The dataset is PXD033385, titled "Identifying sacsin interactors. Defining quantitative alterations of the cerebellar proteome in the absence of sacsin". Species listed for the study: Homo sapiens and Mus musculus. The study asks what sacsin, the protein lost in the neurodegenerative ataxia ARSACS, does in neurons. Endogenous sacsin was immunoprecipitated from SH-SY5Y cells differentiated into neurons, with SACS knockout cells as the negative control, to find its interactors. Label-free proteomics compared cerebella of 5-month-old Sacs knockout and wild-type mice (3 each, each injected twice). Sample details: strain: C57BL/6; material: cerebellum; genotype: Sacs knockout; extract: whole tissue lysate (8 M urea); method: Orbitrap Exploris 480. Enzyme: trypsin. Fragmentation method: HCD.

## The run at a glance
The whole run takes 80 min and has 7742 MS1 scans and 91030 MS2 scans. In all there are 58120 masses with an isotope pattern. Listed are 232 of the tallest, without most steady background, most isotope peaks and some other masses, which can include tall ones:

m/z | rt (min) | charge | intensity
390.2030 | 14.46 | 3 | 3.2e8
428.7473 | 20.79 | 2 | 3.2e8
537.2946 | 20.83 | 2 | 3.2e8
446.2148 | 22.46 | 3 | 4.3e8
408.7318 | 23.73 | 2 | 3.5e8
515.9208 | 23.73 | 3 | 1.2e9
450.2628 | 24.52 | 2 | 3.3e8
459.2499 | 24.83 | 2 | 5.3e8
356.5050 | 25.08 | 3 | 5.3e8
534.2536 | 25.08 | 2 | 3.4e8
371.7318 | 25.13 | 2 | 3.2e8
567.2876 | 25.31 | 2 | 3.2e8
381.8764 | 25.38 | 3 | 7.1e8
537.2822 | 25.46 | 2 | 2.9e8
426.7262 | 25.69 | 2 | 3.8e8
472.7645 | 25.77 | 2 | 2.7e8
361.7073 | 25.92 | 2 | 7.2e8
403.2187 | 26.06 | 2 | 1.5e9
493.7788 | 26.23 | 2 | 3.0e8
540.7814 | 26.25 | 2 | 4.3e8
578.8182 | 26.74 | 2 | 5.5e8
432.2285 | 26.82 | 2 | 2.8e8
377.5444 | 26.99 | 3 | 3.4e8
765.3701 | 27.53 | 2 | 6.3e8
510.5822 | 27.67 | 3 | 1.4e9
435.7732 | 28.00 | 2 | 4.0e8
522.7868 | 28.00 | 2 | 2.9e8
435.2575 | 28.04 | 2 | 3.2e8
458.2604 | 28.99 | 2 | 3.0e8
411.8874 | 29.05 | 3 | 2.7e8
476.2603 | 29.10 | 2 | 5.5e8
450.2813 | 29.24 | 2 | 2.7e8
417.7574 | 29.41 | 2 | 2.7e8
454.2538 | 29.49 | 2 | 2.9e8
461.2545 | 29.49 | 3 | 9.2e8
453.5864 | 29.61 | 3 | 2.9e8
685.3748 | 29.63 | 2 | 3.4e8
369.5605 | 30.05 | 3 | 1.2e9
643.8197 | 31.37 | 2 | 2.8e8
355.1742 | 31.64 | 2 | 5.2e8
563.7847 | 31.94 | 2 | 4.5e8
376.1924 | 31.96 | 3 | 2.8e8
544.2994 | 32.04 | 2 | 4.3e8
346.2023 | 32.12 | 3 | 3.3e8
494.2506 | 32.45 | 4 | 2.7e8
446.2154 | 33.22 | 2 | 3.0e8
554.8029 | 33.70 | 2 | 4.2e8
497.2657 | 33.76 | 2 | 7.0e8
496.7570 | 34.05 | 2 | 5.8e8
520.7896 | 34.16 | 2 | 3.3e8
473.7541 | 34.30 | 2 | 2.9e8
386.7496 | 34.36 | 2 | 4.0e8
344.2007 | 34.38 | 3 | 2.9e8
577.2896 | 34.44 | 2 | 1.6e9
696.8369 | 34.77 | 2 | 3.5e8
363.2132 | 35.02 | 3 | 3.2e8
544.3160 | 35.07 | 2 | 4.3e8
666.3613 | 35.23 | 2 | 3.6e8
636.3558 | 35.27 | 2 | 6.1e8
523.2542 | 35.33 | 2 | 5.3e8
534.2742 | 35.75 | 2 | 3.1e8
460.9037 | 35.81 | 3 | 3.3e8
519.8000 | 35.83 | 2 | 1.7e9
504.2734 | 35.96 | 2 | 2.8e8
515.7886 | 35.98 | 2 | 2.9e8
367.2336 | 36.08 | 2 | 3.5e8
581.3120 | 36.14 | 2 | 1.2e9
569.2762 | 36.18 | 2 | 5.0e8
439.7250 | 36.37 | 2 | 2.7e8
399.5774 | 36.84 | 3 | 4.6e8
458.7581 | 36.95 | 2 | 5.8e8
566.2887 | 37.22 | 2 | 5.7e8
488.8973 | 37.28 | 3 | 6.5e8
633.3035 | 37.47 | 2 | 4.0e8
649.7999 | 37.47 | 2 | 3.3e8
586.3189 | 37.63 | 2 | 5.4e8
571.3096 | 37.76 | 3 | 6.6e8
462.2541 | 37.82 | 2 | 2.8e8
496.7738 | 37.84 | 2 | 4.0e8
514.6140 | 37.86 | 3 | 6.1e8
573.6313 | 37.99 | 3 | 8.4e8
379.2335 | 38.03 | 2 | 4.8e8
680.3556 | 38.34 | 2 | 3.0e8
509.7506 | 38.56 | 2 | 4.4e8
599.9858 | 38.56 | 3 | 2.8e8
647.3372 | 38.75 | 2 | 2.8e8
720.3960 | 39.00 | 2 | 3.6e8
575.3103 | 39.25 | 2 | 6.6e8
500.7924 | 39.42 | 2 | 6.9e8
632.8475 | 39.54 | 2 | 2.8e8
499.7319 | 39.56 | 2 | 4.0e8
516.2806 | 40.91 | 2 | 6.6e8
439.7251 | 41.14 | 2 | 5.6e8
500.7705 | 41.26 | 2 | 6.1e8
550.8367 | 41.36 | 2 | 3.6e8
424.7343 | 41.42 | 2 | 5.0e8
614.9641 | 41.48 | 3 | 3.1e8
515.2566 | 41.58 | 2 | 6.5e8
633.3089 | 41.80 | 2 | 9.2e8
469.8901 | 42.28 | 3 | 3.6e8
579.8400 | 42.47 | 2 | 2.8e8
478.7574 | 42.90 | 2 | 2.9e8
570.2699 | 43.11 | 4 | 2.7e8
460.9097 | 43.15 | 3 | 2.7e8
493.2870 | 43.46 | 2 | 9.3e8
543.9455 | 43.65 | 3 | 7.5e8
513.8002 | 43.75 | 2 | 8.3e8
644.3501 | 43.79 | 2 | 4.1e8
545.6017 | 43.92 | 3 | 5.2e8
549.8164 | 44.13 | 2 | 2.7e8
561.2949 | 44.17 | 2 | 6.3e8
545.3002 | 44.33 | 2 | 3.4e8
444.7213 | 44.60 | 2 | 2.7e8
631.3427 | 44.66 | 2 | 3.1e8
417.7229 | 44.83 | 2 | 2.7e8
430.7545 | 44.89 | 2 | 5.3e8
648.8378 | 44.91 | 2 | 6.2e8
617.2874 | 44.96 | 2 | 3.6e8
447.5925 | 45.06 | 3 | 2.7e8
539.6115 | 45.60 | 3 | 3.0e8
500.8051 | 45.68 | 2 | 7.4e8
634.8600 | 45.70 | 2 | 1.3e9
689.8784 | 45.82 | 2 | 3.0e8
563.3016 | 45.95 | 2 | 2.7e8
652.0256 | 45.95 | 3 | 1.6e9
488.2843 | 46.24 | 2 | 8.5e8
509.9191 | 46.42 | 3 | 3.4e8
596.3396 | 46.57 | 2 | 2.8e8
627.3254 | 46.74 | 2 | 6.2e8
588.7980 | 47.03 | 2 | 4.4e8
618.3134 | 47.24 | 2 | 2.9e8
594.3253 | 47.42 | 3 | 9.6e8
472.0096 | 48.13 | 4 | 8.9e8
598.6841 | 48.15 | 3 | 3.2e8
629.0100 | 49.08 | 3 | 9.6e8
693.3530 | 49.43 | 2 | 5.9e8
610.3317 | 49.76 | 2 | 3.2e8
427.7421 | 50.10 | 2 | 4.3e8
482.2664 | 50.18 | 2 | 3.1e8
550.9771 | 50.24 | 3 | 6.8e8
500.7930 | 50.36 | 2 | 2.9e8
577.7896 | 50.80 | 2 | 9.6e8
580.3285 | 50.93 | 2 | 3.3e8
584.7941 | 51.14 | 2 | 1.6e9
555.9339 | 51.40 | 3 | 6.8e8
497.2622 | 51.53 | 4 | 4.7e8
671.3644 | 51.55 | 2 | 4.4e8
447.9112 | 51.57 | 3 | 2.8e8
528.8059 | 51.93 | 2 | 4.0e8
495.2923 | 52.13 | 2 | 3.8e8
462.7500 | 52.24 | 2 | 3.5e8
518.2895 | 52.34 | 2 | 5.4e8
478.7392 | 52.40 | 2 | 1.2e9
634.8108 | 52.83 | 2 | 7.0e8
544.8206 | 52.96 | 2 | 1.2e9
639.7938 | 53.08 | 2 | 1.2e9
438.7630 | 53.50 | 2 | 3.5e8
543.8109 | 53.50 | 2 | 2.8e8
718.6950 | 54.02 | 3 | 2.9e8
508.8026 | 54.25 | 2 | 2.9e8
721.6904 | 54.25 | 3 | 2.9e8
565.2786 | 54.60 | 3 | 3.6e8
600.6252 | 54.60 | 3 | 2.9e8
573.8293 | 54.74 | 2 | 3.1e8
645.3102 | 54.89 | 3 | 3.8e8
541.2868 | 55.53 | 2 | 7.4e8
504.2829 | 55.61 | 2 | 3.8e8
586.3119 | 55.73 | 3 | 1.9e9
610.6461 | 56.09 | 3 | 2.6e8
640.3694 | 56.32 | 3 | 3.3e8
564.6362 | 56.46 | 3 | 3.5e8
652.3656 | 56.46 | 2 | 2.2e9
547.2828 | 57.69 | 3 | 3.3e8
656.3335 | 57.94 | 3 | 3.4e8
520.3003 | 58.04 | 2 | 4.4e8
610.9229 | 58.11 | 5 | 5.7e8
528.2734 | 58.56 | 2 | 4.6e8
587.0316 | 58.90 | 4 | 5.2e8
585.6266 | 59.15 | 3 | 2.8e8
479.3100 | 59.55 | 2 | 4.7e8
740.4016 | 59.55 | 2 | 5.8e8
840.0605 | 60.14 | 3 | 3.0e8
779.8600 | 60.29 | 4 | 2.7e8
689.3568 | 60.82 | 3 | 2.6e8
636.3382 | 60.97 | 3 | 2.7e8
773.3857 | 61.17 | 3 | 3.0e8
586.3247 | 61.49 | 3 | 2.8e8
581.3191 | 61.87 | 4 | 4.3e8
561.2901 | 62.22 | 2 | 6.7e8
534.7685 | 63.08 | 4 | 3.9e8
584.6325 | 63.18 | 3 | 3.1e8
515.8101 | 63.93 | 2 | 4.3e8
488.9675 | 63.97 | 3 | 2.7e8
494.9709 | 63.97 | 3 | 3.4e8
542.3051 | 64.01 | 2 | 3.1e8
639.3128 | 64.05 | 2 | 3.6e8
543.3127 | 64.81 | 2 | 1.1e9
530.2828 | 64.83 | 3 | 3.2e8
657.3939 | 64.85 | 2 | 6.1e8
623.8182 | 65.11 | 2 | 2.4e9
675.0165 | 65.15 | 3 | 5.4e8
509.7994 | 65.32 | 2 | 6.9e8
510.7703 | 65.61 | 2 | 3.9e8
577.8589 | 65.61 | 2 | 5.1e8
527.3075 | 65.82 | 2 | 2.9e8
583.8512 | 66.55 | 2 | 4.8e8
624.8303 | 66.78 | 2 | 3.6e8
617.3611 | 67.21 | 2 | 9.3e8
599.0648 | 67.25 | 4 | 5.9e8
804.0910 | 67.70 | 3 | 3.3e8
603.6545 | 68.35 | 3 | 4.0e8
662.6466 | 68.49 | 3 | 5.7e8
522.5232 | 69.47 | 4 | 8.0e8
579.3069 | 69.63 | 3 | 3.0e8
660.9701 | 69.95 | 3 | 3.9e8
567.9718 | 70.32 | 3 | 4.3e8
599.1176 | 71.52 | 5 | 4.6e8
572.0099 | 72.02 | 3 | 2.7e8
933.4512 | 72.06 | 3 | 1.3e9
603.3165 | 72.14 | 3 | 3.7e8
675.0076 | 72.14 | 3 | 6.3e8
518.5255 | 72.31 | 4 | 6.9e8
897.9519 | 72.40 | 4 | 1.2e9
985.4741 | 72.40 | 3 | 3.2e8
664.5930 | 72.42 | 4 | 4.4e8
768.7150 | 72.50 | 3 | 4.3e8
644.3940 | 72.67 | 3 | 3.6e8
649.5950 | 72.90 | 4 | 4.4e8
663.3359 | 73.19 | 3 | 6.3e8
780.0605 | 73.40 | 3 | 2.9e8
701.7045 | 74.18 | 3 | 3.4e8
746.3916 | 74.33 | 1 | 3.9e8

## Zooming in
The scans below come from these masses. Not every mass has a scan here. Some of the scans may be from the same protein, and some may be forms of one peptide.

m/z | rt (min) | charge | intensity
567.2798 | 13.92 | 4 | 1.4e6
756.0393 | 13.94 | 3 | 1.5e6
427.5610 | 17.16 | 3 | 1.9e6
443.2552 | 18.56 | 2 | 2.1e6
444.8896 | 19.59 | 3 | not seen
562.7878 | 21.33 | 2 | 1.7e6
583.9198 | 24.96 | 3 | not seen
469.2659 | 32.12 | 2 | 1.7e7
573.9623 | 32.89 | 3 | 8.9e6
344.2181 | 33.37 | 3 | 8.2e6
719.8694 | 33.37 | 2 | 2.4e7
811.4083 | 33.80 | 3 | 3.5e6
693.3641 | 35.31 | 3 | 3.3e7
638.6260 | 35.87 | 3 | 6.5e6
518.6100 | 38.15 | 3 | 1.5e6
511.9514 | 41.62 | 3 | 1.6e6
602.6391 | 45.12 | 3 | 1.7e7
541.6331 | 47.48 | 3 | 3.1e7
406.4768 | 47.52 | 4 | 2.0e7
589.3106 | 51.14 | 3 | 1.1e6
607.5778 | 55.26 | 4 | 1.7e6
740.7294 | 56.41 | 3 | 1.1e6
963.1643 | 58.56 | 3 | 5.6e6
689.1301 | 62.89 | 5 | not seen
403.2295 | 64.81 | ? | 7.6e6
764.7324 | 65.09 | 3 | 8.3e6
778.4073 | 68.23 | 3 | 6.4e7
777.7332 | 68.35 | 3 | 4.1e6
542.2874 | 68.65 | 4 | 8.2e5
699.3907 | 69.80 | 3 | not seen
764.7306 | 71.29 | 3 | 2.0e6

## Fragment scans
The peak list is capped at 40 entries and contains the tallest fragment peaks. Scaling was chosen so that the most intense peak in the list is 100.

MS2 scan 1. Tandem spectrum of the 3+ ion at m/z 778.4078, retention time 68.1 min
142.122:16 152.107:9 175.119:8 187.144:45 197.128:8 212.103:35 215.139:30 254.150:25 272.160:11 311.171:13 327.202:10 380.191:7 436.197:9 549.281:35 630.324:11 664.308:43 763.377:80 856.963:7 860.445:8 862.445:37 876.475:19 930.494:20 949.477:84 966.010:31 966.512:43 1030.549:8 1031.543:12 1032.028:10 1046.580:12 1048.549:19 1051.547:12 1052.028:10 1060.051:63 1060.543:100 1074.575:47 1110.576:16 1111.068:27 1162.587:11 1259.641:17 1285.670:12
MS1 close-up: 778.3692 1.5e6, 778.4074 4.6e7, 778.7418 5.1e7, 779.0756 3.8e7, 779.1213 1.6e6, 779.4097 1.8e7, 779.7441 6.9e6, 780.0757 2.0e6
Fragment annotation: [(175.119, "y1 +R"), (436.197, "y3 +TC(cam)"), (549.281, "y4 +L"), (664.308, "y5 +D"), (763.377, "y6 +V"), (862.445, "y7 +V"), (949.477, "y8 +S"), (1048.549, "y9 +V"), (1162.587, "y10 +N"), (1259.641, "y11 +P"), (630.324, "y11(2+)"), (856.963, "y15(2+)"), (930.494, "y16(2+) +F"), (966.010, "y17(2+) +A"), (1060.051, "y19(2+) +GM"), (1110.576, "y20(2+) +T"), (215.139, "b2 +LT"), (272.160, "b3 +G"), (876.475, "b8"), (1074.575, "b10 +PT"), (1285.670, "b12 +PN"), (197.128, "b2-18"), (254.150, "b3-18"), (187.144, "a2"), (1046.580, "a10"), (212.103, "int(PN)"), (311.171, "int(PNV)"), (966.512, "y17(2+)+i"), (1060.543, "y19(2+)+i"), (1111.068, "y20(2+)+i")]
Ranking:
1. LTGMAFRVPTPNVSVVDLTC(cam)R: confident
Source protein: Glyceraldehyde-3-phosphate dehydrogenase (Gapdh, P16858) (or a close relative)

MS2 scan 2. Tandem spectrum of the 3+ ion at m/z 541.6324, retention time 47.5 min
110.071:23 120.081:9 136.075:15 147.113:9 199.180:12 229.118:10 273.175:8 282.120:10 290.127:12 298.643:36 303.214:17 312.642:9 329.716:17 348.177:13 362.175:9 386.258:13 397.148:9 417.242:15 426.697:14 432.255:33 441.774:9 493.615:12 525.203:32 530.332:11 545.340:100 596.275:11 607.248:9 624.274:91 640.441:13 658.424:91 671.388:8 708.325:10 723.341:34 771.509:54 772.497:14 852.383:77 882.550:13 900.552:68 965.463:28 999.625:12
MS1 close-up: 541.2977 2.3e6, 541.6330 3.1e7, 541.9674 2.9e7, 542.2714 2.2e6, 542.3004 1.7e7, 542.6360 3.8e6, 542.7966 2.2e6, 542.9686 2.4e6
Fragment annotation: [(147.113, "y1 +K"), (303.214, "y2 +R"), (432.255, "y3 +E"), (545.340, "y4 +L"), (273.175, "y4(2+)"), (658.424, "y5 +L"), (329.716, "y5(2+)"), (771.509, "y6 +L"), (386.258, "y6(2+)"), (900.552, "y7 +E"), (999.625, "y8 +V"), (671.388, "y11(2+) +DQV"), (493.615, "y12(3+) +H"), (282.120, "b3 +SGH"), (397.148, "b4 +D"), (525.203, "b5 +Q"), (624.274, "b6 +V"), (312.642, "b6(2+)"), (723.341, "b7 +V"), (362.175, "b7(2+)"), (852.383, "b8 +E"), (426.697, "b8(2+)"), (965.463, "b9 +L"), (882.550, "y7-18"), (441.774, "y7-18(2+)"), (607.248, "b6-17"), (596.275, "a6"), (229.118, "int(VE)"), (110.071, "imm H")]
Ranking:
1. SGHDQVVELLLERK: confident
Source protein: Ankyrin-2 (Ank2, Q8C8R3)

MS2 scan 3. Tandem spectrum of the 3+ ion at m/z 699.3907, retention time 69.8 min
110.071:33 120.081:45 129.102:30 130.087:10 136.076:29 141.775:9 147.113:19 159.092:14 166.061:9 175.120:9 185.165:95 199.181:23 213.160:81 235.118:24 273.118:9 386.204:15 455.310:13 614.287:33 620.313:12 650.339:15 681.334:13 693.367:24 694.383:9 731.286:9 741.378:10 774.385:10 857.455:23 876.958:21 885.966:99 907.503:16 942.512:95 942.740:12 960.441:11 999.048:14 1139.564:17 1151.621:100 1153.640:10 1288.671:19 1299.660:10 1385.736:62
Fragment annotation: [(175.120, "y1 +R"), (907.503, "y8"), (1151.621, "y10 +PF"), (1288.671, "y11 +H"), (1385.736, "y12 +P"), (693.367, "y12(2+)"), (857.455, "y15(2+) +SQL"), (885.966, "y16(2+) +G"), (942.512, "y17(2+) +I"), (999.048, "y18(2+) +L"), (213.160, "b2 +VL"), (876.958, "y16-18(2+)"), (185.165, "a2"), (235.118, "int(PH)"), (273.118, "int(GSQ)"), (386.204, "int(IGSQ)"), (110.071, "imm H"), (120.081, "imm F"), (136.076, "imm Y")]
Ranking:
1. VLIGSQLPHPFGLTLYGQR: confident
Source protein: Low-density lipoprotein receptor-related protein 4 (Lrp4, Q8VI56)

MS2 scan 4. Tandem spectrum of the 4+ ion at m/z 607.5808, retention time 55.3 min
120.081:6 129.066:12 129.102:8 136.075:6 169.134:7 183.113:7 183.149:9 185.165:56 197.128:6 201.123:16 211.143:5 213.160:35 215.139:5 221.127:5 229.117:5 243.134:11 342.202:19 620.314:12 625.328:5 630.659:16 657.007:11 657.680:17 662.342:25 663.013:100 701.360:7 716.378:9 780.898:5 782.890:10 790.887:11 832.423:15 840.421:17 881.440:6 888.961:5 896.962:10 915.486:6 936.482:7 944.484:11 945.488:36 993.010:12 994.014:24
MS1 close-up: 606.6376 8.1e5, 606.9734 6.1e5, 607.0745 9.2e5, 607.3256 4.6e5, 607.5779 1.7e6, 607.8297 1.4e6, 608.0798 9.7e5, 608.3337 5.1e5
Fragment annotation: [(701.360, "y11(2+)"), (782.890, "y12(2+) +Y"), (832.423, "y13(2+) +V"), (888.961, "y14(2+) +I"), (945.488, "y15(2+) +P(ox)"), (630.659, "y15(3+)"), (994.014, "y16(2+) +P"), (663.013, "y16(3+)"), (213.160, "b2 +VL"), (342.202, "b3 +E"), (129.102, "y1-18"), (936.482, "y15-18(2+)"), (185.165, "a2"), (169.134, "int(VP-28)"), (197.128, "int(VP)"), (201.123, "int(EV-28)"), (215.139, "int(LE-28)"), (229.117, "int(EV)"), (243.134, "int(LE)"), (136.075, "imm Y")]
Ranking:
1. VLEVPP(ox)IVYLRQEQEEEGRK: unlikely
Source protein: Cytosolic acyl coenzyme A thioester hydrolase (Acot7, Q91V12), if the peptide is right

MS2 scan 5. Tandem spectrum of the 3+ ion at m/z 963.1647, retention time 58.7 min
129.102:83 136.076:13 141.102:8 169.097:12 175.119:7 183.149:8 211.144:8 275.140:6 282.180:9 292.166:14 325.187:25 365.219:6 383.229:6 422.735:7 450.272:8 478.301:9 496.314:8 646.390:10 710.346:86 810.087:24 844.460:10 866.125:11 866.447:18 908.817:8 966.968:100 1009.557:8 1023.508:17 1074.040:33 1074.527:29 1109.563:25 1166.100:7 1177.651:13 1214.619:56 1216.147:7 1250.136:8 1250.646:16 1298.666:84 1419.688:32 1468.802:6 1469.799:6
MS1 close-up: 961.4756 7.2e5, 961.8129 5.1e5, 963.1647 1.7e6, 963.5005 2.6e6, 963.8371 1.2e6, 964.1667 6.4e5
Fragment annotation: [(175.119, "y1 +R"), (844.460, "y7"), (422.735, "y7(2+)"), (1419.688, "y12"), (710.346, "y12(2+)"), (966.968, "y17(2+)"), (1023.508, "y18(2+) +L"), (1074.040, "y19(2+) +T"), (1109.563, "y20(2+) +A"), (1166.100, "y21(2+) +L"), (1214.619, "y22(2+) +P"), (1250.136, "y23(2+) +A"), (1298.666, "y24(2+) +P"), (908.817, "y25(3+) +K"), (292.166, "b2 +YK"), (1468.802, "b14"), (275.140, "b2-17"), (141.102, "int(PA-28)"), (169.097, "int(PA)"), (183.149, "int(PL-28)"), (211.144, "int(PL)"), (282.180, "int(APL)"), (383.229, "int(PLAT)"), (450.272, "int(PAPLA)"), (496.314, "int(PLATL)"), (136.076, "imm Y"), (1250.646, "y23(2+)+i"), (1469.799, "b14+i")]
Ranking:
1. YKPAPLATLPSTLDPAEYDVSPETRR: probable
Source protein: NADH dehydrogenase [ubiquinone] 1 beta subcomplex subunit 4 (Ndufb4, Q9CQC7)

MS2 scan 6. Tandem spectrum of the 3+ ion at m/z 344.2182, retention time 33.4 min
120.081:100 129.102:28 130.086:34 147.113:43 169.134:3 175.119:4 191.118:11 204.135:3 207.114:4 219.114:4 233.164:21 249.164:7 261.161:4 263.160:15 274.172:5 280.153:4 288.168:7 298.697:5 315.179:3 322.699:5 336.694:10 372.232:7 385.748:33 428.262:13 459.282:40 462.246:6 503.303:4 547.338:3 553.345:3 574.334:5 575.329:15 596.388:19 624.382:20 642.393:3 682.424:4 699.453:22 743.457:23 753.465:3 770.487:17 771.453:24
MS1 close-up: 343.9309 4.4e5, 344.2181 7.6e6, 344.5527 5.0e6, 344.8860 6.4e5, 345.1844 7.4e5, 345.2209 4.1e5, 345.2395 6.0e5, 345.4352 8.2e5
Fragment annotation: [(147.113, "y1 +K"), (699.453, "y6"), (770.487, "y7 +A"), (385.748, "y7(2+)"), (459.282, "y8(2+) +F"), (261.161, "b2 +LF"), (575.329, "b5 +ASR"), (288.168, "b5(2+)"), (129.102, "y1-18"), (130.086, "y1-17"), (682.424, "y6-17"), (753.465, "y7-17"), (233.164, "a2"), (547.338, "a5"), (191.118, "int(FA-28)"), (219.114, "int(FA)"), (315.179, "int(ASR)"), (428.262, "int(ASRL)"), (462.246, "int(FASR)"), (120.081, "imm F")]
Ranking:
1. LFASRLPVK: confident
Source protein: Ankyrin-2 (Ank2, Q8C8R3)

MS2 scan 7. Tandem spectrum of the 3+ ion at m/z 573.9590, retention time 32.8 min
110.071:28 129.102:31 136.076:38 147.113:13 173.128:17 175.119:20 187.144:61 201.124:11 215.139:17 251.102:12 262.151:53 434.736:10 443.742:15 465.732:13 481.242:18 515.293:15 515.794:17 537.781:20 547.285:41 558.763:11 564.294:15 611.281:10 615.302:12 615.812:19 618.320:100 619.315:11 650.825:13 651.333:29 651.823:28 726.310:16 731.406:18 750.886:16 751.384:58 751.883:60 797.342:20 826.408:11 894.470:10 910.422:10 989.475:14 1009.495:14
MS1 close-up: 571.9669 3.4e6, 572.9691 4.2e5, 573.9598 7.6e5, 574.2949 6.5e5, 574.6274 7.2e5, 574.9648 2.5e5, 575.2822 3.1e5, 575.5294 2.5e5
Fragment annotation: [(175.119, "y1 +R"), (262.151, "y2 +S"), (547.285, "y5 +GLD"), (618.320, "y6 +A"), (731.406, "y7 +I"), (894.470, "y8 +Y"), (1009.495, "y9 +D"), (826.408, "b8"), (989.475, "b9 +Y"), (615.812, "b12(2+) +IAG"), (110.071, "imm H"), (136.076, "imm Y")]
Ranking:
1. STHSGKIDYIAGLDSR: confident
Source protein: Adenine phosphoribosyltransferase (Aprt, P08030)

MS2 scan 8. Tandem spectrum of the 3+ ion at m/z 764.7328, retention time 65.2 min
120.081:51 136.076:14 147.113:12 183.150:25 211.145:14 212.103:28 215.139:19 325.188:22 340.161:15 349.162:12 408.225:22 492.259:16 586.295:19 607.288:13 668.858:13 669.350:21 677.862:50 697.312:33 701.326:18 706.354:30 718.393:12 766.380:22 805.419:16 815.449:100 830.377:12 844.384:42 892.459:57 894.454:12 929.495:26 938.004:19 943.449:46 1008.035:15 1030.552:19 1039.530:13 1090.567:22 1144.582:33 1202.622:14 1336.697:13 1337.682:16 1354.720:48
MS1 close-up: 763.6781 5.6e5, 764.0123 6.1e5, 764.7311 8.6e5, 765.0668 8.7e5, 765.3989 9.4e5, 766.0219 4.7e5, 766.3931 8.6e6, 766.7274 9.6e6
Fragment annotation: [(492.259, "y4"), (607.288, "y5 +D"), (706.354, "y6 +V"), (805.419, "y7 +V"), (1202.622, "y11"), (1039.530, "y19(2+)"), (215.139, "b2 +LT"), (1090.567, "b10"), (1008.035, "b19(2+)"), (120.081, "imm F")]
Ranking:
1. LTGM(ox)AFRVPTPNVSVVDLTCR: likely
2. LTGMAFRVP(ox)TPNVSVVDLTCR: unlikely
Localization is not certain.
Source protein: Glyceraldehyde-3-phosphate dehydrogenase (Gapdh, P16858) (or a close relative)

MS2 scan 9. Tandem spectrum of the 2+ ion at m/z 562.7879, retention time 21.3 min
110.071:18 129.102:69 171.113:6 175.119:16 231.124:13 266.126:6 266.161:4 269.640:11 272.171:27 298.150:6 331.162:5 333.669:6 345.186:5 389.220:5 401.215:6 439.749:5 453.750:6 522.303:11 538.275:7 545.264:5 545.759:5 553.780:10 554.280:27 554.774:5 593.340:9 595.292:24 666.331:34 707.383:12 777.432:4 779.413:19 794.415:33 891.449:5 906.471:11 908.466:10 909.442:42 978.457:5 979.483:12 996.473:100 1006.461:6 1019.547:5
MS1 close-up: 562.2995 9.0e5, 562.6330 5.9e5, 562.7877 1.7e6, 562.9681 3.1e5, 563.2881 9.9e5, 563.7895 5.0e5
Fragment annotation: [(175.119, "y1 +R"), (522.303, "y4 +SFL"), (593.340, "y5 +A"), (707.383, "y6 +N"), (794.415, "y7 +S"), (909.442, "y8 +D"), (996.473, "y9 +S"), (331.162, "b3 +KSD"), (345.186, "y6-18(2+)"), (978.457, "y9-18"), (553.780, "prec-18(2+)"), (554.280, "prec-17(2+)")]
Ranking:
1. KSDSNASFLR: confident
Source protein: Ankyrin-2 (Ank2, Q8C8R3)
Likely co-fragmented peptide: KHQALQAEIAGHEPR (3+, m/z 562.30): b2 266.161, y2 272.171, y3 401.215, y4 538.275, y5 595.292, y6 666.331, b7 777.432, y7 779.413

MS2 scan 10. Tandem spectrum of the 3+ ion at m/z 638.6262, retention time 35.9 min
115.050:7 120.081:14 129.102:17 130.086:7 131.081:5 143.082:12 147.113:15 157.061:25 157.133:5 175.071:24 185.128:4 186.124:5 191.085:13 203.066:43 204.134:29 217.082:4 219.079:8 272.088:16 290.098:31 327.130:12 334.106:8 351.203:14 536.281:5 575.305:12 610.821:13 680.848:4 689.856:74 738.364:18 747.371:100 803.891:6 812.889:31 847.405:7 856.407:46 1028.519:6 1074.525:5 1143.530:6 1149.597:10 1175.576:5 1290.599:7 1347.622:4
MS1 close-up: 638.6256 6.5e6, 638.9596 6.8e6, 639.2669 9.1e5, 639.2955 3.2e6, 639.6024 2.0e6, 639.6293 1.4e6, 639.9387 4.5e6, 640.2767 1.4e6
Fragment annotation: [(147.113, "y1 +K"), (204.134, "y2 +G"), (351.203, "y3 +F"), (536.281, "y6 +GGA"), (1149.597, "y12"), (575.305, "y12(2+)"), (610.821, "y13(2+) +A"), (689.856, "y15(2+) +TG"), (747.371, "y16(2+) +D"), (812.889, "y17(2+) +M"), (856.407, "y18(2+) +S"), (203.066, "b2 +SD"), (290.098, "b3 +S"), (129.102, "y1-18"), (130.086, "y1-17"), (186.124, "y2-18"), (680.848, "y15-18(2+)"), (738.364, "y16-18(2+)"), (803.891, "y17-18(2+)"), (847.405, "y18-18(2+)"), (272.088, "b3-18"), (175.071, "a2"), (115.050, "int(GG)"), (191.085, "int(SM-28)"), (217.082, "int(DT)"), (219.079, "int(SM)"), (334.106, "int(DSM)"), (120.081, "imm F")]
Ranking:
1. SDSMDTGAGSIREAGGAFGK: confident
Source protein: ATPase inhibitor, mitochondrial (Atp5if1, O35143)

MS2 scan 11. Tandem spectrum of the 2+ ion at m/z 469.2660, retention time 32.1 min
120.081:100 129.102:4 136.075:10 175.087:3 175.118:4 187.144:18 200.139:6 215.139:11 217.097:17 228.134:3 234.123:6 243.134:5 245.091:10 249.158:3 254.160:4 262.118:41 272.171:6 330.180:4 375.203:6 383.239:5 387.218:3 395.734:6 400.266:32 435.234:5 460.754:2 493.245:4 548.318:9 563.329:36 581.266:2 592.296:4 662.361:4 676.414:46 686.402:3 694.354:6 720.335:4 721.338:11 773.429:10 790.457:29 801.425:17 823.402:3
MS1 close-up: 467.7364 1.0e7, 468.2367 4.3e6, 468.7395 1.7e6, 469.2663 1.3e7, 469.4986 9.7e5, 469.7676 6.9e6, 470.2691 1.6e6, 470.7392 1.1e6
Fragment annotation: [(400.266, "y3 +PRK"), (563.329, "y4 +Y"), (676.414, "y5 +L"), (790.457, "y6 +N"), (395.734, "y6(2+)"), (262.118, "b2 +FN"), (375.203, "b3 +L"), (129.102, "y1-18"), (383.239, "y3-17"), (773.429, "y6-17"), (387.218, "y6-17(2+)"), (245.091, "b2-17"), (234.123, "a2"), (460.754, "prec-17(2+)"), (200.139, "int(NL-28)"), (228.134, "int(NL)"), (254.160, "int(PR)"), (120.081, "imm F"), (136.075, "imm Y")]
Ranking:
1. FNLYPRK: probable
Source protein: Dihydropyrimidinase-related protein 2 (Dpysl2, O08553) (or a close relative)

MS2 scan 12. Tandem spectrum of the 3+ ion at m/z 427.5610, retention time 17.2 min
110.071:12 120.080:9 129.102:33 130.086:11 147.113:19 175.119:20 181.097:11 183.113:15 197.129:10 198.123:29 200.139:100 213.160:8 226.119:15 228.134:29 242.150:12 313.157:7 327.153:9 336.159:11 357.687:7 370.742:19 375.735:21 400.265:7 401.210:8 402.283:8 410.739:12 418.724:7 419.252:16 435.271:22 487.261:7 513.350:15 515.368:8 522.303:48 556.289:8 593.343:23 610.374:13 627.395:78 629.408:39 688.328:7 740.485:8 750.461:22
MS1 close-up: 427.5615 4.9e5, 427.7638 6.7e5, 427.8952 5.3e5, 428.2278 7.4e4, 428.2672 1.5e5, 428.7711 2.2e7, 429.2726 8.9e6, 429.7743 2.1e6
Relative to scan 9, this peptide measures about 156.10 Da heavier. Shared peaks include scan 9's y1, y4 and y5. Moved by the same mass: that scan's b3 to 487.261 (b4 here).
Fragment annotation: [(175.119, "y1 +R"), (435.271, "y3 +FL"), (522.303, "y4 +S"), (593.343, "y5 +A"), (487.261, "b4"), (688.328, "b6 +SN"), (556.289, "b5-18"), (336.159, "b6-17(2+)"), (120.080, "imm F")]
Ranking:
1. RKSDSNASFLR: confident
Source protein: a variant or close relative of Ankyrin-2 (Ank2, Q8C8R3)

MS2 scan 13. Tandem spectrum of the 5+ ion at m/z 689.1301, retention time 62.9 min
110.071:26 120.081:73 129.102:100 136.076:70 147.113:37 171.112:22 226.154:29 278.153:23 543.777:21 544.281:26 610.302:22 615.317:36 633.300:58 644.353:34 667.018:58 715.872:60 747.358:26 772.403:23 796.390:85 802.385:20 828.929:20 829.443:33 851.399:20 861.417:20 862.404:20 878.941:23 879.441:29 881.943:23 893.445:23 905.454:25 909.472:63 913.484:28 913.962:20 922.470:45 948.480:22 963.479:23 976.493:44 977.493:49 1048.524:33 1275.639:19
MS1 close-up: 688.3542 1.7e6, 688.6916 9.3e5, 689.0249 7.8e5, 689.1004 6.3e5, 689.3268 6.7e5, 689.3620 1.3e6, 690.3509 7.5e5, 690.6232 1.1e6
Fragment annotation: nothing assigned
Ranking: no confident match

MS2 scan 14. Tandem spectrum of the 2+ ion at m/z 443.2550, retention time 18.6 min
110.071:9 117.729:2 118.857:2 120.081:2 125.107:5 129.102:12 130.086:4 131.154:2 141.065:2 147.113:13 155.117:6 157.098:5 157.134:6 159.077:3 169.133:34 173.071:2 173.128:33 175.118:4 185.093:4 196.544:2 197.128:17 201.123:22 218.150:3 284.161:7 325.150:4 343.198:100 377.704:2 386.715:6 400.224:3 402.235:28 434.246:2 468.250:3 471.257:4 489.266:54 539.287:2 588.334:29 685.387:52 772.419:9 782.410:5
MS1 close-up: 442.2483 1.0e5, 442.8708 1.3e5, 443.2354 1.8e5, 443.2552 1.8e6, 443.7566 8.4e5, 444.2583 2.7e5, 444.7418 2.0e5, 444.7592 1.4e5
Fragment annotation: [(147.113, "y1 +K"), (218.150, "y2 +A"), (402.235, "y4 +PS"), (489.266, "y5 +S"), (588.334, "y6 +V"), (685.387, "y7 +P"), (343.198, "y7(2+)"), (772.419, "y8 +S"), (386.715, "y8(2+)"), (201.123, "b2 +LS"), (129.102, "y1-18"), (130.086, "y1-17"), (471.257, "y5-18"), (377.704, "y8-18(2+)"), (173.128, "a2"), (434.246, "prec-18(2+)"), (141.065, "int(SA-18)"), (157.098, "int(SP-28)"), (159.077, "int(SA)"), (169.133, "int(PV-28)"), (185.093, "int(SP)"), (197.128, "int(PV)"), (284.161, "int(SPV)")]
Ranking:
1. LSPVSPSAK: confident
Source protein: Ankyrin-2 (Ank2, Q8C8R3)

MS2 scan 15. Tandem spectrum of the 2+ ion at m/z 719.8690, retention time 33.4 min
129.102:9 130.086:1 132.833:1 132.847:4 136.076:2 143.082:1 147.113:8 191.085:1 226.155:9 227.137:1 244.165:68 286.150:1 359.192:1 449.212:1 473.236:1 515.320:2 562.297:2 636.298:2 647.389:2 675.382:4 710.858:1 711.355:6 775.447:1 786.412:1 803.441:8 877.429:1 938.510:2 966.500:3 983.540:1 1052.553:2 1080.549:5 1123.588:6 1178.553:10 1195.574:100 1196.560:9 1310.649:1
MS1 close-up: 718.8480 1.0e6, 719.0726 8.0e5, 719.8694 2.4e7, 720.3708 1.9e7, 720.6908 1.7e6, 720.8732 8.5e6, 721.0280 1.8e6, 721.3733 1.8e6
Fragment annotation: [(147.113, "y1 +K"), (244.165, "y2 +P"), (359.192, "y3 +D"), (473.236, "y4 +N"), (636.298, "y5 +Y"), (286.150, "b2 +RE"), (449.212, "b3 +Y"), (562.297, "b4 +L"), (675.382, "b5 +L"), (803.441, "b6 +Q"), (966.500, "b7 +Y"), (1080.549, "b8 +N"), (1195.574, "b9 +D"), (129.102, "y1-18"), (130.086, "y1-17"), (226.155, "y2-18"), (227.137, "y2-17"), (786.412, "b6-17"), (1178.553, "b9-17"), (647.389, "a5"), (775.447, "a6"), (938.510, "a7"), (1052.553, "a8"), (710.858, "prec-18(2+)"), (711.355, "prec-17(2+)"), (136.076, "imm Y")]
Ranking:
1. REYLLQYNDPK: confident
Source protein: NADH dehydrogenase [ubiquinone] 1 beta subcomplex subunit 4 (Ndufb4, Q9CQC7)

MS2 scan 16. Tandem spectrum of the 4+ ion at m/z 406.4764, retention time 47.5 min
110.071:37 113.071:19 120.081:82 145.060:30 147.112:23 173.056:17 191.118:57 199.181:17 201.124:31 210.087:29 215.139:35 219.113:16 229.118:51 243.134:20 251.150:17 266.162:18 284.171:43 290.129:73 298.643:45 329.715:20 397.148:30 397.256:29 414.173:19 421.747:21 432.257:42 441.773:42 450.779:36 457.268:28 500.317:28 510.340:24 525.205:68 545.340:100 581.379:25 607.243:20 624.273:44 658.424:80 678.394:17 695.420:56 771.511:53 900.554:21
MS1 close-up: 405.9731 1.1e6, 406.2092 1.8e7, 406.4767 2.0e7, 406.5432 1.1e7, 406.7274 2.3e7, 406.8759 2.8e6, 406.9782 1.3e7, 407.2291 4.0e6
Same neutral mass as scan 2, in a different charge state and at about the same time. The peaks in common include that scan's b6, y1, y3, y4, y5, y5(2+), y6 and y7.
Fragment annotation: [(147.112, "y1 +K"), (432.257, "y3 +ER"), (545.340, "y4 +L"), (658.424, "y5 +L"), (329.715, "y5(2+)"), (771.511, "y6 +L"), (900.554, "y7 +E"), (450.779, "y7(2+)"), (500.317, "y8(2+) +V"), (145.060, "b2 +SG"), (397.148, "b4 +HD"), (525.205, "b5 +Q"), (624.273, "b6 +V"), (441.773, "y7-18(2+)"), (607.243, "b6-17"), (201.124, "int(VE-28)"), (215.139, "int(EL-28)"), (229.118, "int(VE)"), (243.134, "int(EL)"), (110.071, "imm H")]
Ranking:
1. SGHDQVVELLLERK: confident
Source protein: Ankyrin-2 (Ank2, Q8C8R3)
Likely co-fragmented peptide: DGMAFNALIHK (3+, m/z 406.21): b2 173.056, y2 284.171, y3 397.256, y4 510.340, y5 581.379, y6 695.420

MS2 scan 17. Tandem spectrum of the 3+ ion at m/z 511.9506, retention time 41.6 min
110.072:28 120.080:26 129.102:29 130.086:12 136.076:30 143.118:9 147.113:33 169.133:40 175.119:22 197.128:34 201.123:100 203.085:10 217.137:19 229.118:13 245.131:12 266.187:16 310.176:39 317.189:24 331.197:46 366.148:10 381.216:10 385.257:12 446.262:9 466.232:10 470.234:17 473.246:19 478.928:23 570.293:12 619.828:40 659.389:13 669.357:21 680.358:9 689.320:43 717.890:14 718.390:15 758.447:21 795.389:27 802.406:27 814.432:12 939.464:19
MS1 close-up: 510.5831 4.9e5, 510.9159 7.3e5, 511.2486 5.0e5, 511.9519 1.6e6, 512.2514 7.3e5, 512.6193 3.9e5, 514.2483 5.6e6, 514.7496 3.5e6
Fragment annotation: [(175.119, "y1 +R"), (473.246, "y4 +NPS"), (689.320, "y6 +TD"), (802.406, "y7 +I"), (939.464, "y8 +H"), (470.234, "y8(2+)"), (570.293, "y10(2+) +SL"), (619.828, "y11(2+) +V"), (669.357, "y12(2+) +V"), (717.890, "y13(2+) +P"), (478.928, "y13(3+)"), (197.128, "b2 +VP"), (680.358, "b13(2+)"), (169.133, "a2"), (110.072, "imm H"), (718.390, "y13(2+)+i")]
Ranking:
1. VPVVSLHITDNPSR: confident
Source protein: Inactive dipeptidyl peptidase 10 (Dpp10, Q6NXK7)

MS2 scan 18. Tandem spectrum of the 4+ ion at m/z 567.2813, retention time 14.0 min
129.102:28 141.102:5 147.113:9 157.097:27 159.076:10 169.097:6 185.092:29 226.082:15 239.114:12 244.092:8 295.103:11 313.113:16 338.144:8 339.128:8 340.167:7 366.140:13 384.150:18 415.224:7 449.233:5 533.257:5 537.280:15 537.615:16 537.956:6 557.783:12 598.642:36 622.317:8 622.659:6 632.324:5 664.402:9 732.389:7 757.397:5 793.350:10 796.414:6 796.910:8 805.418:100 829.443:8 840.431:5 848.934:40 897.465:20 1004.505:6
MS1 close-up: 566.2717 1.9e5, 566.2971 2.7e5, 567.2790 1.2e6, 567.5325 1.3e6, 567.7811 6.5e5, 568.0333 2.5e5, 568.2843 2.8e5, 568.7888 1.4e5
Fragment annotation: [(147.113, "y1 +K"), (533.257, "y4 +EEQ"), (732.389, "y6 +AK"), (829.443, "y7 +P"), (415.224, "y7(2+)"), (805.418, "y15(2+)"), (537.280, "y15(3+)"), (848.934, "y16(2+) +S"), (897.465, "y17(2+) +P"), (598.642, "y17(3+)"), (622.317, "y18(3+) +A"), (244.092, "b2 +EN"), (129.102, "y1-18"), (796.414, "y15-18(2+)"), (796.910, "y15-17(2+)"), (840.431, "y16-17(2+)"), (226.082, "b2-18"), (313.113, "b3-18"), (384.150, "b4-18"), (793.350, "b9-18"), (141.102, "int(AP-28)"), (157.097, "int(PS-28)"), (159.076, "int(SA)"), (169.097, "int(AP)"), (185.092, "int(PS)"), (537.615, "y15(3+)+i")]
Ranking:
1. ENSAAPSPGRPQSASPAKEEQK: probable
Source protein: Paralemmin-1 (Palm, Q9Z0P4)

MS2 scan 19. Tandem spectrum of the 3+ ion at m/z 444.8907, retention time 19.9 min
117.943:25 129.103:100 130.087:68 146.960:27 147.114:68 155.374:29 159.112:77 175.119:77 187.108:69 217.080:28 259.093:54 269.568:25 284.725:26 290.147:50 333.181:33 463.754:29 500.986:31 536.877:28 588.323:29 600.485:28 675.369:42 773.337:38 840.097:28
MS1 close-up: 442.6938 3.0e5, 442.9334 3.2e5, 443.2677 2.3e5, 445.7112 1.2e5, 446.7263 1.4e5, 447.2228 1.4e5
Fragment annotation: nothing assigned
Ranking: not identified

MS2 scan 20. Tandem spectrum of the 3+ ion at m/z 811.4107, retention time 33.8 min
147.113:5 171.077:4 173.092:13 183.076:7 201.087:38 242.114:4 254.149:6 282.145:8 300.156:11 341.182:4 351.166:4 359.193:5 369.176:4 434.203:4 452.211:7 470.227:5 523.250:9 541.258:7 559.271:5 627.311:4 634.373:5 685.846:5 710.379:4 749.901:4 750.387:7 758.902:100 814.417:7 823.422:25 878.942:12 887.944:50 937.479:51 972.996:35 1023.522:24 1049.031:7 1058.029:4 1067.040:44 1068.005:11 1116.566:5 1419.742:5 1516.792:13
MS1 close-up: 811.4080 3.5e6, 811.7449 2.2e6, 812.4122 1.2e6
Fragment annotation: [(147.113, "y1 +K"), (634.373, "y6"), (1419.742, "y13"), (710.379, "y13(2+)"), (1516.792, "y14 +P"), (758.902, "y14(2+)"), (823.422, "y15(2+) +E"), (887.944, "y16(2+) +E"), (937.479, "y17(2+) +V"), (972.996, "y18(2+) +A"), (1023.522, "y19(2+) +T"), (1067.040, "y20(2+) +S"), (1116.566, "y21(2+) +V"), (201.087, "b2 +EA"), (300.156, "b3 +V"), (559.271, "b6 +STA"), (749.901, "y14-18(2+)"), (750.387, "y14-17(2+)"), (814.417, "y15-18(2+)"), (878.942, "y16-18(2+)"), (1058.029, "y20-18(2+)"), (183.076, "b2-18"), (282.145, "b3-18"), (369.176, "b4-18"), (470.227, "b5-18"), (541.258, "b6-18"), (173.092, "a2"), (359.193, "int(AVST)")]
Ranking:
1. EAVSTAVEEPPTTQRSDSLSTVK: confident
Source protein: Ankyrin-2 (Ank2, Q8C8R3)

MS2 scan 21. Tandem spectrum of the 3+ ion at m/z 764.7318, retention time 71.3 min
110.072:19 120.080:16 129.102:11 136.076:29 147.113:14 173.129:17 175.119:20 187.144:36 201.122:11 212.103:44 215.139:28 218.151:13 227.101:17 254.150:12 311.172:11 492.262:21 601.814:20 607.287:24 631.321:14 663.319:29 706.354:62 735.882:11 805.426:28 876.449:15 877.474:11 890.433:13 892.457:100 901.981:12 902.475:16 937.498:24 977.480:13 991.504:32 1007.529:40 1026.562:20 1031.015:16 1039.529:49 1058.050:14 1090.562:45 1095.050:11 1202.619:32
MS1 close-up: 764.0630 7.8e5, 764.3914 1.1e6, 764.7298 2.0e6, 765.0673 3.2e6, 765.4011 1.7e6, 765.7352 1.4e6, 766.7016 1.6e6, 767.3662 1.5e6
Relative to scan 1, the neutral mass is about 41.03 Da lighter. Recurring here: that scan's b2 and y1. Shifted by that mass, divided by the ion's charge: scan 1's y19(2+) to 1039.529.
Fragment annotation: [(175.119, "y1 +R"), (492.262, "y4 +LTC"), (607.287, "y5 +D"), (706.354, "y6 +V"), (805.426, "y7 +V"), (1202.619, "y11"), (601.814, "y11(2+)"), (901.981, "y16(2+)"), (937.498, "y17(2+) +A"), (1039.529, "y19(2+) +GM(ox)"), (215.139, "b2 +LT"), (1090.562, "b10"), (1007.529, "y19-64(2+)"), (1031.015, "y19-17(2+)"), (254.150, "b3-18"), (735.882, "b14-17(2+)"), (187.144, "a2"), (212.103, "int(PN)"), (311.172, "int(PNV)"), (120.080, "imm F"), (902.475, "y16(2+)+i")]
Ranking:
1. LTGM(ox)AFRVPTPNVSVVDLTCR: confident
Source protein: Glyceraldehyde-3-phosphate dehydrogenase (Gapdh, P16858) (or a close relative)

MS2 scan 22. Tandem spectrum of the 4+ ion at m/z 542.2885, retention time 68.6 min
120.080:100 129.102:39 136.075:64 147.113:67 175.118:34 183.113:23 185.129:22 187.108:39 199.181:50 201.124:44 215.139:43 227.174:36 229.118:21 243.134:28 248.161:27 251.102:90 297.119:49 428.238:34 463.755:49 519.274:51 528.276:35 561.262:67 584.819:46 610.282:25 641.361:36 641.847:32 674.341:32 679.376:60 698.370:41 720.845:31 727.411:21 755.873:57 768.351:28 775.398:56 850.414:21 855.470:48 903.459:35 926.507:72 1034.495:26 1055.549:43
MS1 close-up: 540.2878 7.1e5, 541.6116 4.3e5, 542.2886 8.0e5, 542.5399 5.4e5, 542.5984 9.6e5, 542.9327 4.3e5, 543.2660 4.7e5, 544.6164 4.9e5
Fragment annotation: [(147.113, "y1 +K"), (248.161, "y2 +T"), (727.411, "y7"), (855.470, "y9 +GA"), (428.238, "y9(2+)"), (926.507, "y10 +A"), (463.755, "y10(2+)"), (1055.549, "y11 +E"), (528.276, "y11(2+)"), (584.819, "y12(2+) +L"), (641.361, "y13(2+) +L"), (129.102, "y1-18"), (519.274, "y11-18(2+)"), (297.119, "b3-18"), (610.282, "b6-18"), (768.351, "b8-18")]
Ranking:
1. EGQVDVASVLLEAGAAHSLATK: probable
Source protein: Ankyrin-2 (Ank2, Q8C8R3)

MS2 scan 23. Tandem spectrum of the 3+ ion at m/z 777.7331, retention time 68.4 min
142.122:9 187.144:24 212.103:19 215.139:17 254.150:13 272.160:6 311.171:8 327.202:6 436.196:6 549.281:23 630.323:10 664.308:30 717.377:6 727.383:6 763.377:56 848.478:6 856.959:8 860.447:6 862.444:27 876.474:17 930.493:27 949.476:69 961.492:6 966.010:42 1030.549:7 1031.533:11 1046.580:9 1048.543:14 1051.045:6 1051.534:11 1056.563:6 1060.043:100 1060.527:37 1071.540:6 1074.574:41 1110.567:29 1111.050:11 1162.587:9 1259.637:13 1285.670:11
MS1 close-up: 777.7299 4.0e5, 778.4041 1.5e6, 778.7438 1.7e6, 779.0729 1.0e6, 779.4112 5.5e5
Compared with scan 1, this peptide measures about 2.02 Da lighter. The peaks in common include that scan's y8, y9, y10, y11, y11(2+), y15(2+), y16(2+) and y17(2+).
Fragment annotation: [(436.196, "y3 +TC(cam)R"), (549.281, "y4 +L"), (664.308, "y5 +D"), (763.377, "y6 +V"), (862.444, "y7 +V"), (949.476, "y8 +S"), (1048.543, "y9 +V"), (1162.587, "y10 +N"), (1259.637, "y11 +P"), (630.323, "y11(2+)"), (856.959, "y15(2+)"), (930.493, "y16(2+) +F"), (966.010, "y17(2+) +A"), (254.150, "b3 +LT(-h2o)G"), (187.144, "int(LT-28)"), (212.103, "int(PN)"), (215.139, "int(LT)"), (311.171, "int(PNV)")]
Ranking:
1. LT(-h2o)GM(ox)AFRVPTPNVSVVDLTC(cam)R: possible
Source protein: Glyceraldehyde-3-phosphate dehydrogenase (Gapdh, P16858) (or a close relative), if the peptide is right

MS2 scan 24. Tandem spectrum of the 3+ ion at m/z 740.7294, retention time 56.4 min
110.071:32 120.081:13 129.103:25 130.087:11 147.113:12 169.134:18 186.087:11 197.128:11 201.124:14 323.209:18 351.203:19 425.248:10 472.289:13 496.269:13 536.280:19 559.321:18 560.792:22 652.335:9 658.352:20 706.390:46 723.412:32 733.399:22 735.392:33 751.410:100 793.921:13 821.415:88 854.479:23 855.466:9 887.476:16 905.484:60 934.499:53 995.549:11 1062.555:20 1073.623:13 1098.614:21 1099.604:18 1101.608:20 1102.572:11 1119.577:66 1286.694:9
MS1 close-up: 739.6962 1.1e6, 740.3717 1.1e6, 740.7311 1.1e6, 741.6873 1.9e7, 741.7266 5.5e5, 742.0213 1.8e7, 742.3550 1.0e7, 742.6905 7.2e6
Fragment annotation: [(472.289, "y4"), (559.321, "y5 +S"), (706.390, "y6 +F"), (821.415, "y7 +D"), (934.499, "y8 +L"), (1062.555, "y9 +Q"), (1119.577, "y10 +G"), (658.352, "y12(2+) +PV"), (735.392, "y14(2+) +PG"), (995.549, "y19(2+)"), (652.335, "b6"), (751.410, "b7 +V"), (905.484, "b9 +PG"), (1101.608, "b11 +PV"), (1286.694, "b13 +GQ"), (733.399, "b7-18"), (887.476, "b9-18"), (723.412, "a7"), (169.134, "int(VP-28)"), (186.087, "int(GQ)"), (197.128, "int(VP)"), (201.124, "int(VT)"), (351.203, "int(VPGP)"), (536.280, "int(PGPVGQ)"), (120.081, "imm F")]
Ranking:
1. Q(deam)TPRPAVPGPVGQLDFSPVTR: confident
Source protein: Ankyrin-2 (Ank2, Q8C8R3)

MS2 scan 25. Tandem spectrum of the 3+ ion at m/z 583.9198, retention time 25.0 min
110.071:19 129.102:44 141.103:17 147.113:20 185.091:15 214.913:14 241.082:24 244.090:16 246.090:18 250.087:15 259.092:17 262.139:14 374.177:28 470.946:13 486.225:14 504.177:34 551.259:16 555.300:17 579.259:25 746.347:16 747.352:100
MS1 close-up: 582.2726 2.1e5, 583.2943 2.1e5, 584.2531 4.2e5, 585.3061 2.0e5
Fragment annotation: [(147.113, "y1 +K"), (262.139, "y2 +D"), (579.259, "y5 +TSE"), (747.352, "y7 +PA"), (374.177, "y7(2+)"), (246.090, "b2 +MN"), (504.177, "b4 +EE"), (129.102, "y1-18"), (241.082, "int(EE-18)"), (244.090, "int(NE)"), (259.092, "int(EE)")]
Ranking:
1. MNEEIQEEPATSEDK: probable
Source protein: Ankyrin-2 (Ank2, Q8C8R3)

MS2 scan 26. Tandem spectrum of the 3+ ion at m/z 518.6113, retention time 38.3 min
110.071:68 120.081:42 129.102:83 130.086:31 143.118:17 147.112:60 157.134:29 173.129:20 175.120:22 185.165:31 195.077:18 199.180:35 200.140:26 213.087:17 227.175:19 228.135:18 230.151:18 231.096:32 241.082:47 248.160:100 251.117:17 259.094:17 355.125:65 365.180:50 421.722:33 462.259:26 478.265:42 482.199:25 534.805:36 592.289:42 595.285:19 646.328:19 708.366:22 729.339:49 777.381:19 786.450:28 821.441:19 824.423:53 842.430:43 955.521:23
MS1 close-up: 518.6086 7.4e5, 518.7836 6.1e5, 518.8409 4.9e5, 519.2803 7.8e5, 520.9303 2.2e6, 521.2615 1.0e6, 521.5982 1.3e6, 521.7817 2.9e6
Fragment annotation: [(147.112, "y1 +K"), (248.160, "y2 +T"), (592.289, "y6"), (365.180, "y7(2+) +H"), (842.430, "y8 +I"), (421.722, "y8(2+)"), (955.521, "y9 +I"), (478.265, "y9(2+)"), (534.805, "y10(2+) +L"), (259.094, "b2 +EE"), (129.102, "y1-18"), (130.086, "y1-17"), (230.151, "y2-18"), (824.423, "y8-18"), (241.082, "b2-18"), (355.125, "b3-18"), (231.096, "a2"), (199.180, "int(IL-28)"), (200.140, "int(NI-28)"), (227.175, "int(IL)"), (228.135, "int(NI)"), (110.071, "imm H")]
Ranking:
1. EENILIIHGTADTK: possible
2. EENLLIIHGTADTK: possible
Mass alone cannot separate the I and L versions.
Source protein: Inactive dipeptidyl peptidase 10 (Dpp10, Q6NXK7)

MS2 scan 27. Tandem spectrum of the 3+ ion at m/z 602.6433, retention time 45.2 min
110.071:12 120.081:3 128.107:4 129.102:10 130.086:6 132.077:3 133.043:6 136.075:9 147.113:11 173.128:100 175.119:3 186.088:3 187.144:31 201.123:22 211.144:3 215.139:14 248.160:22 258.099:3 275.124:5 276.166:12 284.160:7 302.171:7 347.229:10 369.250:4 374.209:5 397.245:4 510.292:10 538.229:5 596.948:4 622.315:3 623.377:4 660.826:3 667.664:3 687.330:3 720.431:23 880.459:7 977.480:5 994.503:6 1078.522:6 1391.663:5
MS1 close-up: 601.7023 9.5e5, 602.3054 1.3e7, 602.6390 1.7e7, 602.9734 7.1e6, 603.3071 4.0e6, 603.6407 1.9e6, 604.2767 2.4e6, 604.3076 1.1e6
Fragment annotation: [(147.113, "y1 +K"), (248.160, "y2 +T"), (347.229, "y3 +V"), (510.292, "y4 +Y"), (623.377, "y5 +L"), (720.431, "y6 +P"), (880.459, "y7 +C(cam)"), (977.480, "y8 +N(-nh3)"), (1078.522, "y9 +T"), (1391.663, "y12 +ANQ"), (201.123, "b2 +SI"), (302.171, "b3 +T"), (129.102, "y1-18"), (130.086, "y1-17"), (687.330, "y12-18(2+)"), (284.160, "b3-18"), (397.245, "b4-18"), (173.128, "a2"), (186.088, "int(AN)"), (187.144, "int(IT-28)"), (211.144, "int(PL)"), (215.139, "int(IT)"), (374.209, "int(PLY)"), (133.043, "imm C(cam)"), (136.075, "imm Y")]
Ranking:
1. SITIANQTN(-nh3)C(cam)PLYVTK: unlikely
2. SITIAN(-nh3)QTNC(cam)PLYVTK: unlikely
3. SITIANQ(-nh3)TNC(cam)PLYVTK: unlikely
Localization is not certain.
Source protein: Dihydropyrimidinase-related protein 2 (Dpysl2, O08553), if the peptide is right

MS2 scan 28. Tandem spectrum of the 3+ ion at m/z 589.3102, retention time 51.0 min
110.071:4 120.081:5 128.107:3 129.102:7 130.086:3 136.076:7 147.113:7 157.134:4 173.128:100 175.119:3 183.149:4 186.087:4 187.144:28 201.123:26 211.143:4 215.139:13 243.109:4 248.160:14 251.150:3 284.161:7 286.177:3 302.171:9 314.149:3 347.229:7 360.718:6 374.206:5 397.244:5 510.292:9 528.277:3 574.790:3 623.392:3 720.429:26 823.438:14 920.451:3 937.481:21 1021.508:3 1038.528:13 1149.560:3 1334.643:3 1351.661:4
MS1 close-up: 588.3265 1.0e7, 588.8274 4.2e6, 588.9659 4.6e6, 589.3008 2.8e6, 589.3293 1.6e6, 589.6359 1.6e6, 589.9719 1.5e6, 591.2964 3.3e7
Fragment annotation: [(147.113, "y1 +K"), (248.160, "y2 +T"), (347.229, "y3 +V"), (510.292, "y4 +Y"), (720.429, "y6 +PL"), (360.718, "y6(2+)"), (823.438, "y7 +C"), (937.481, "y8 +N"), (1038.528, "y9 +T"), (1351.661, "y12 +ANQ"), (201.123, "b2 +SI"), (302.171, "b3 +T"), (129.102, "y1-18"), (130.086, "y1-17"), (920.451, "y8-17"), (1021.508, "y9-17"), (1149.560, "y10-17"), (574.790, "y10-18(2+)"), (1334.643, "y12-17"), (284.161, "b3-18"), (397.244, "b4-18"), (173.128, "a2"), (183.149, "int(PL-28)"), (186.087, "int(AN)"), (187.144, "int(IT-28)"), (211.143, "int(PL)"), (215.139, "int(IT)"), (243.109, "int(NQ)"), (286.177, "int(TIA)"), (314.149, "int(ANQ)"), (374.206, "int(PLY)"), (136.076, "imm Y")]
Ranking:
1. SITIANQTNCPLYVTK: confident
Source protein: Dihydropyrimidinase-related protein 2 (Dpysl2, O08553)

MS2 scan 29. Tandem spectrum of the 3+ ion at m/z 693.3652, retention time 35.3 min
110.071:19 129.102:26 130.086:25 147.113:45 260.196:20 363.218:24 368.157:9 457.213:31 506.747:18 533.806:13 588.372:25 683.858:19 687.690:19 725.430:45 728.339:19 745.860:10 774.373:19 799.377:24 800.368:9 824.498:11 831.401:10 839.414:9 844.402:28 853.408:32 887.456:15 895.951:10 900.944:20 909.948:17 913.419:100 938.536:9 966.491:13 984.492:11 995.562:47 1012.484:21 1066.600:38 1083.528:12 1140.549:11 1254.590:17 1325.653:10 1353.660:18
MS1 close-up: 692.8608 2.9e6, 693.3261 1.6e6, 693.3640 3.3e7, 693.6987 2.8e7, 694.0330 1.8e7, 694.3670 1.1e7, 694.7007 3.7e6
Fragment annotation: [(147.113, "y1 +K"), (260.196, "y2 +L"), (588.372, "y6"), (725.430, "y7 +H"), (363.218, "y7(2+)"), (824.498, "y8 +V"), (938.536, "y9 +N"), (995.562, "y10 +G"), (1066.600, "y11 +A"), (533.806, "y11(2+)"), (728.339, "b6"), (799.377, "b7 +A"), (913.419, "b8 +N"), (457.213, "b8(2+)"), (1012.484, "b9 +V"), (506.747, "b9(2+)"), (1083.528, "b10 +A"), (1140.549, "b11 +G"), (1254.590, "b12 +N"), (1353.660, "b13 +V"), (745.860, "b14(2+) +H"), (774.373, "b15(2+) +G"), (853.408, "b17(2+) +GT"), (909.948, "b18(2+) +I"), (966.491, "b19(2+) +L"), (129.102, "y1-18"), (130.086, "y1-17"), (844.402, "b17-18(2+)"), (900.944, "b18-18(2+)"), (984.492, "a9"), (1325.653, "a13"), (687.690, "prec-17(3+)"), (110.071, "imm H")]
Ranking:
1. IMRPDDANVAGNVHGGTILK: confident
Source protein: Cytosolic acyl coenzyme A thioester hydrolase (Acot7, Q91V12)

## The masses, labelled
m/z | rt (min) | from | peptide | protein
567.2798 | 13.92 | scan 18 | ENSAAPSPGRPQSASPAKEEQK | Palm
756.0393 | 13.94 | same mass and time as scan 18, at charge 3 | ENSAAPSPGRPQSASPAKEEQK | Palm
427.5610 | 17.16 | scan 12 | RKSDSNASFLR | a variant or close relative of Ank2
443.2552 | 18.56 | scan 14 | LSPVSPSAK | Ank2
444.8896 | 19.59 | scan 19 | unknown | -
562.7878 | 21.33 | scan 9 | KSDSNASFLR | Ank2
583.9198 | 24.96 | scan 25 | MNEEIQEEPATSEDK | Ank2
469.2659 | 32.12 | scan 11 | FNLYPRK | Dpysl2 (or a close relative)
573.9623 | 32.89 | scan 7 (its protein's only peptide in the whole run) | STHSGKIDYIAGLDSR | Aprt (rests on one peptide)
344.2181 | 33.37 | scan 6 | LFASRLPVK | Ank2
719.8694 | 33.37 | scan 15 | REYLLQYNDPK | Ndufb4
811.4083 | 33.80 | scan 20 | EAVSTAVEEPPTTQRSDSLSTVK | Ank2
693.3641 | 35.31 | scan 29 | IMRPDDANVAGNVHGGTILK | Acot7
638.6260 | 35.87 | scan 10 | SDSMDTGAGSIREAGGAFGK | Atp5if1
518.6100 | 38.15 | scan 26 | EENILIIHGTADTK (I or L uncertain) | Dpp10
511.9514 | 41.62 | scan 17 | VPVVSLHITDNPSR | Dpp10
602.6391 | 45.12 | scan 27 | SITIANQTN(-nh3)C(cam)PLYVTK (only a guess) | Dpysl2, if the peptide is right
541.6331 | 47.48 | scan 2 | SGHDQVVELLLERK | Ank2
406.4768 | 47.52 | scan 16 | SGHDQVVELLLERK | Ank2
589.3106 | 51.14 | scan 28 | SITIANQTNCPLYVTK | Dpysl2
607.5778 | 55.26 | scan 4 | VLEVPP(ox)IVYLRQEQEEEGRK (only a guess) | Acot7, if the peptide is right
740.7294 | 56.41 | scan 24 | Q(deam)TPRPAVPGPVGQLDFSPVTR | Ank2
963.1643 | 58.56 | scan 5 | YKPAPLATLPSTLDPAEYDVSPETRR | Ndufb4
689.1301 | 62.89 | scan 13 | unknown | -
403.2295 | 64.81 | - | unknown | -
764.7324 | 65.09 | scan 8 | LTGM(ox)AFRVPTPNVSVVDLTCR (site uncertain) | Gapdh (or a close relative)
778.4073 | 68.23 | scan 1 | LTGMAFRVPTPNVSVVDLTC(cam)R | Gapdh (or a close relative)
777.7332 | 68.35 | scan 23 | LT(-h2o)GM(ox)AFRVPTPNVSVVDLTC(cam)R (uncertain) | Gapdh (or a close relative), if the peptide is right
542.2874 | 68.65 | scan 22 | EGQVDVASVLLEAGAAHSLATK | Ank2
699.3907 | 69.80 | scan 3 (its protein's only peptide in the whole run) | VLIGSQLPHPFGLTLYGQR | Lrp4 (rests on one peptide)
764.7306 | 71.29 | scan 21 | LTGM(ox)AFRVPTPNVSVVDLTCR | Gapdh (or a close relative)

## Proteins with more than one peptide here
- Scans 2, 6, 9, 12, 14, 16, 20, 22, 24 and 25: 9 peptides of Ankyrin-2 (Ank2, Q8C8R3) or of its close relatives.
- Scans 5 and 15: 2 peptides of NADH dehydrogenase [ubiquinone] 1 beta subcomplex subunit 4 (Ndufb4, Q9CQC7). These scans cover residues 6-31 and 45-55 of its 129 residues.
- Scans 11 and 28: 2 peptides of Dihydropyrimidinase-related protein 2 (Dpysl2, O08553). These scans cover residues 239-254 and 392-398 of its 572 residues. 1 of the peptides could also come from a close relative. Scan 27 may belong here too.
- Scans 17 and 26: 2 peptides of Inactive dipeptidyl peptidase 10 (Dpp10, Q6NXK7). These scans cover residues 499-512 and 717-730 of its 797 residues.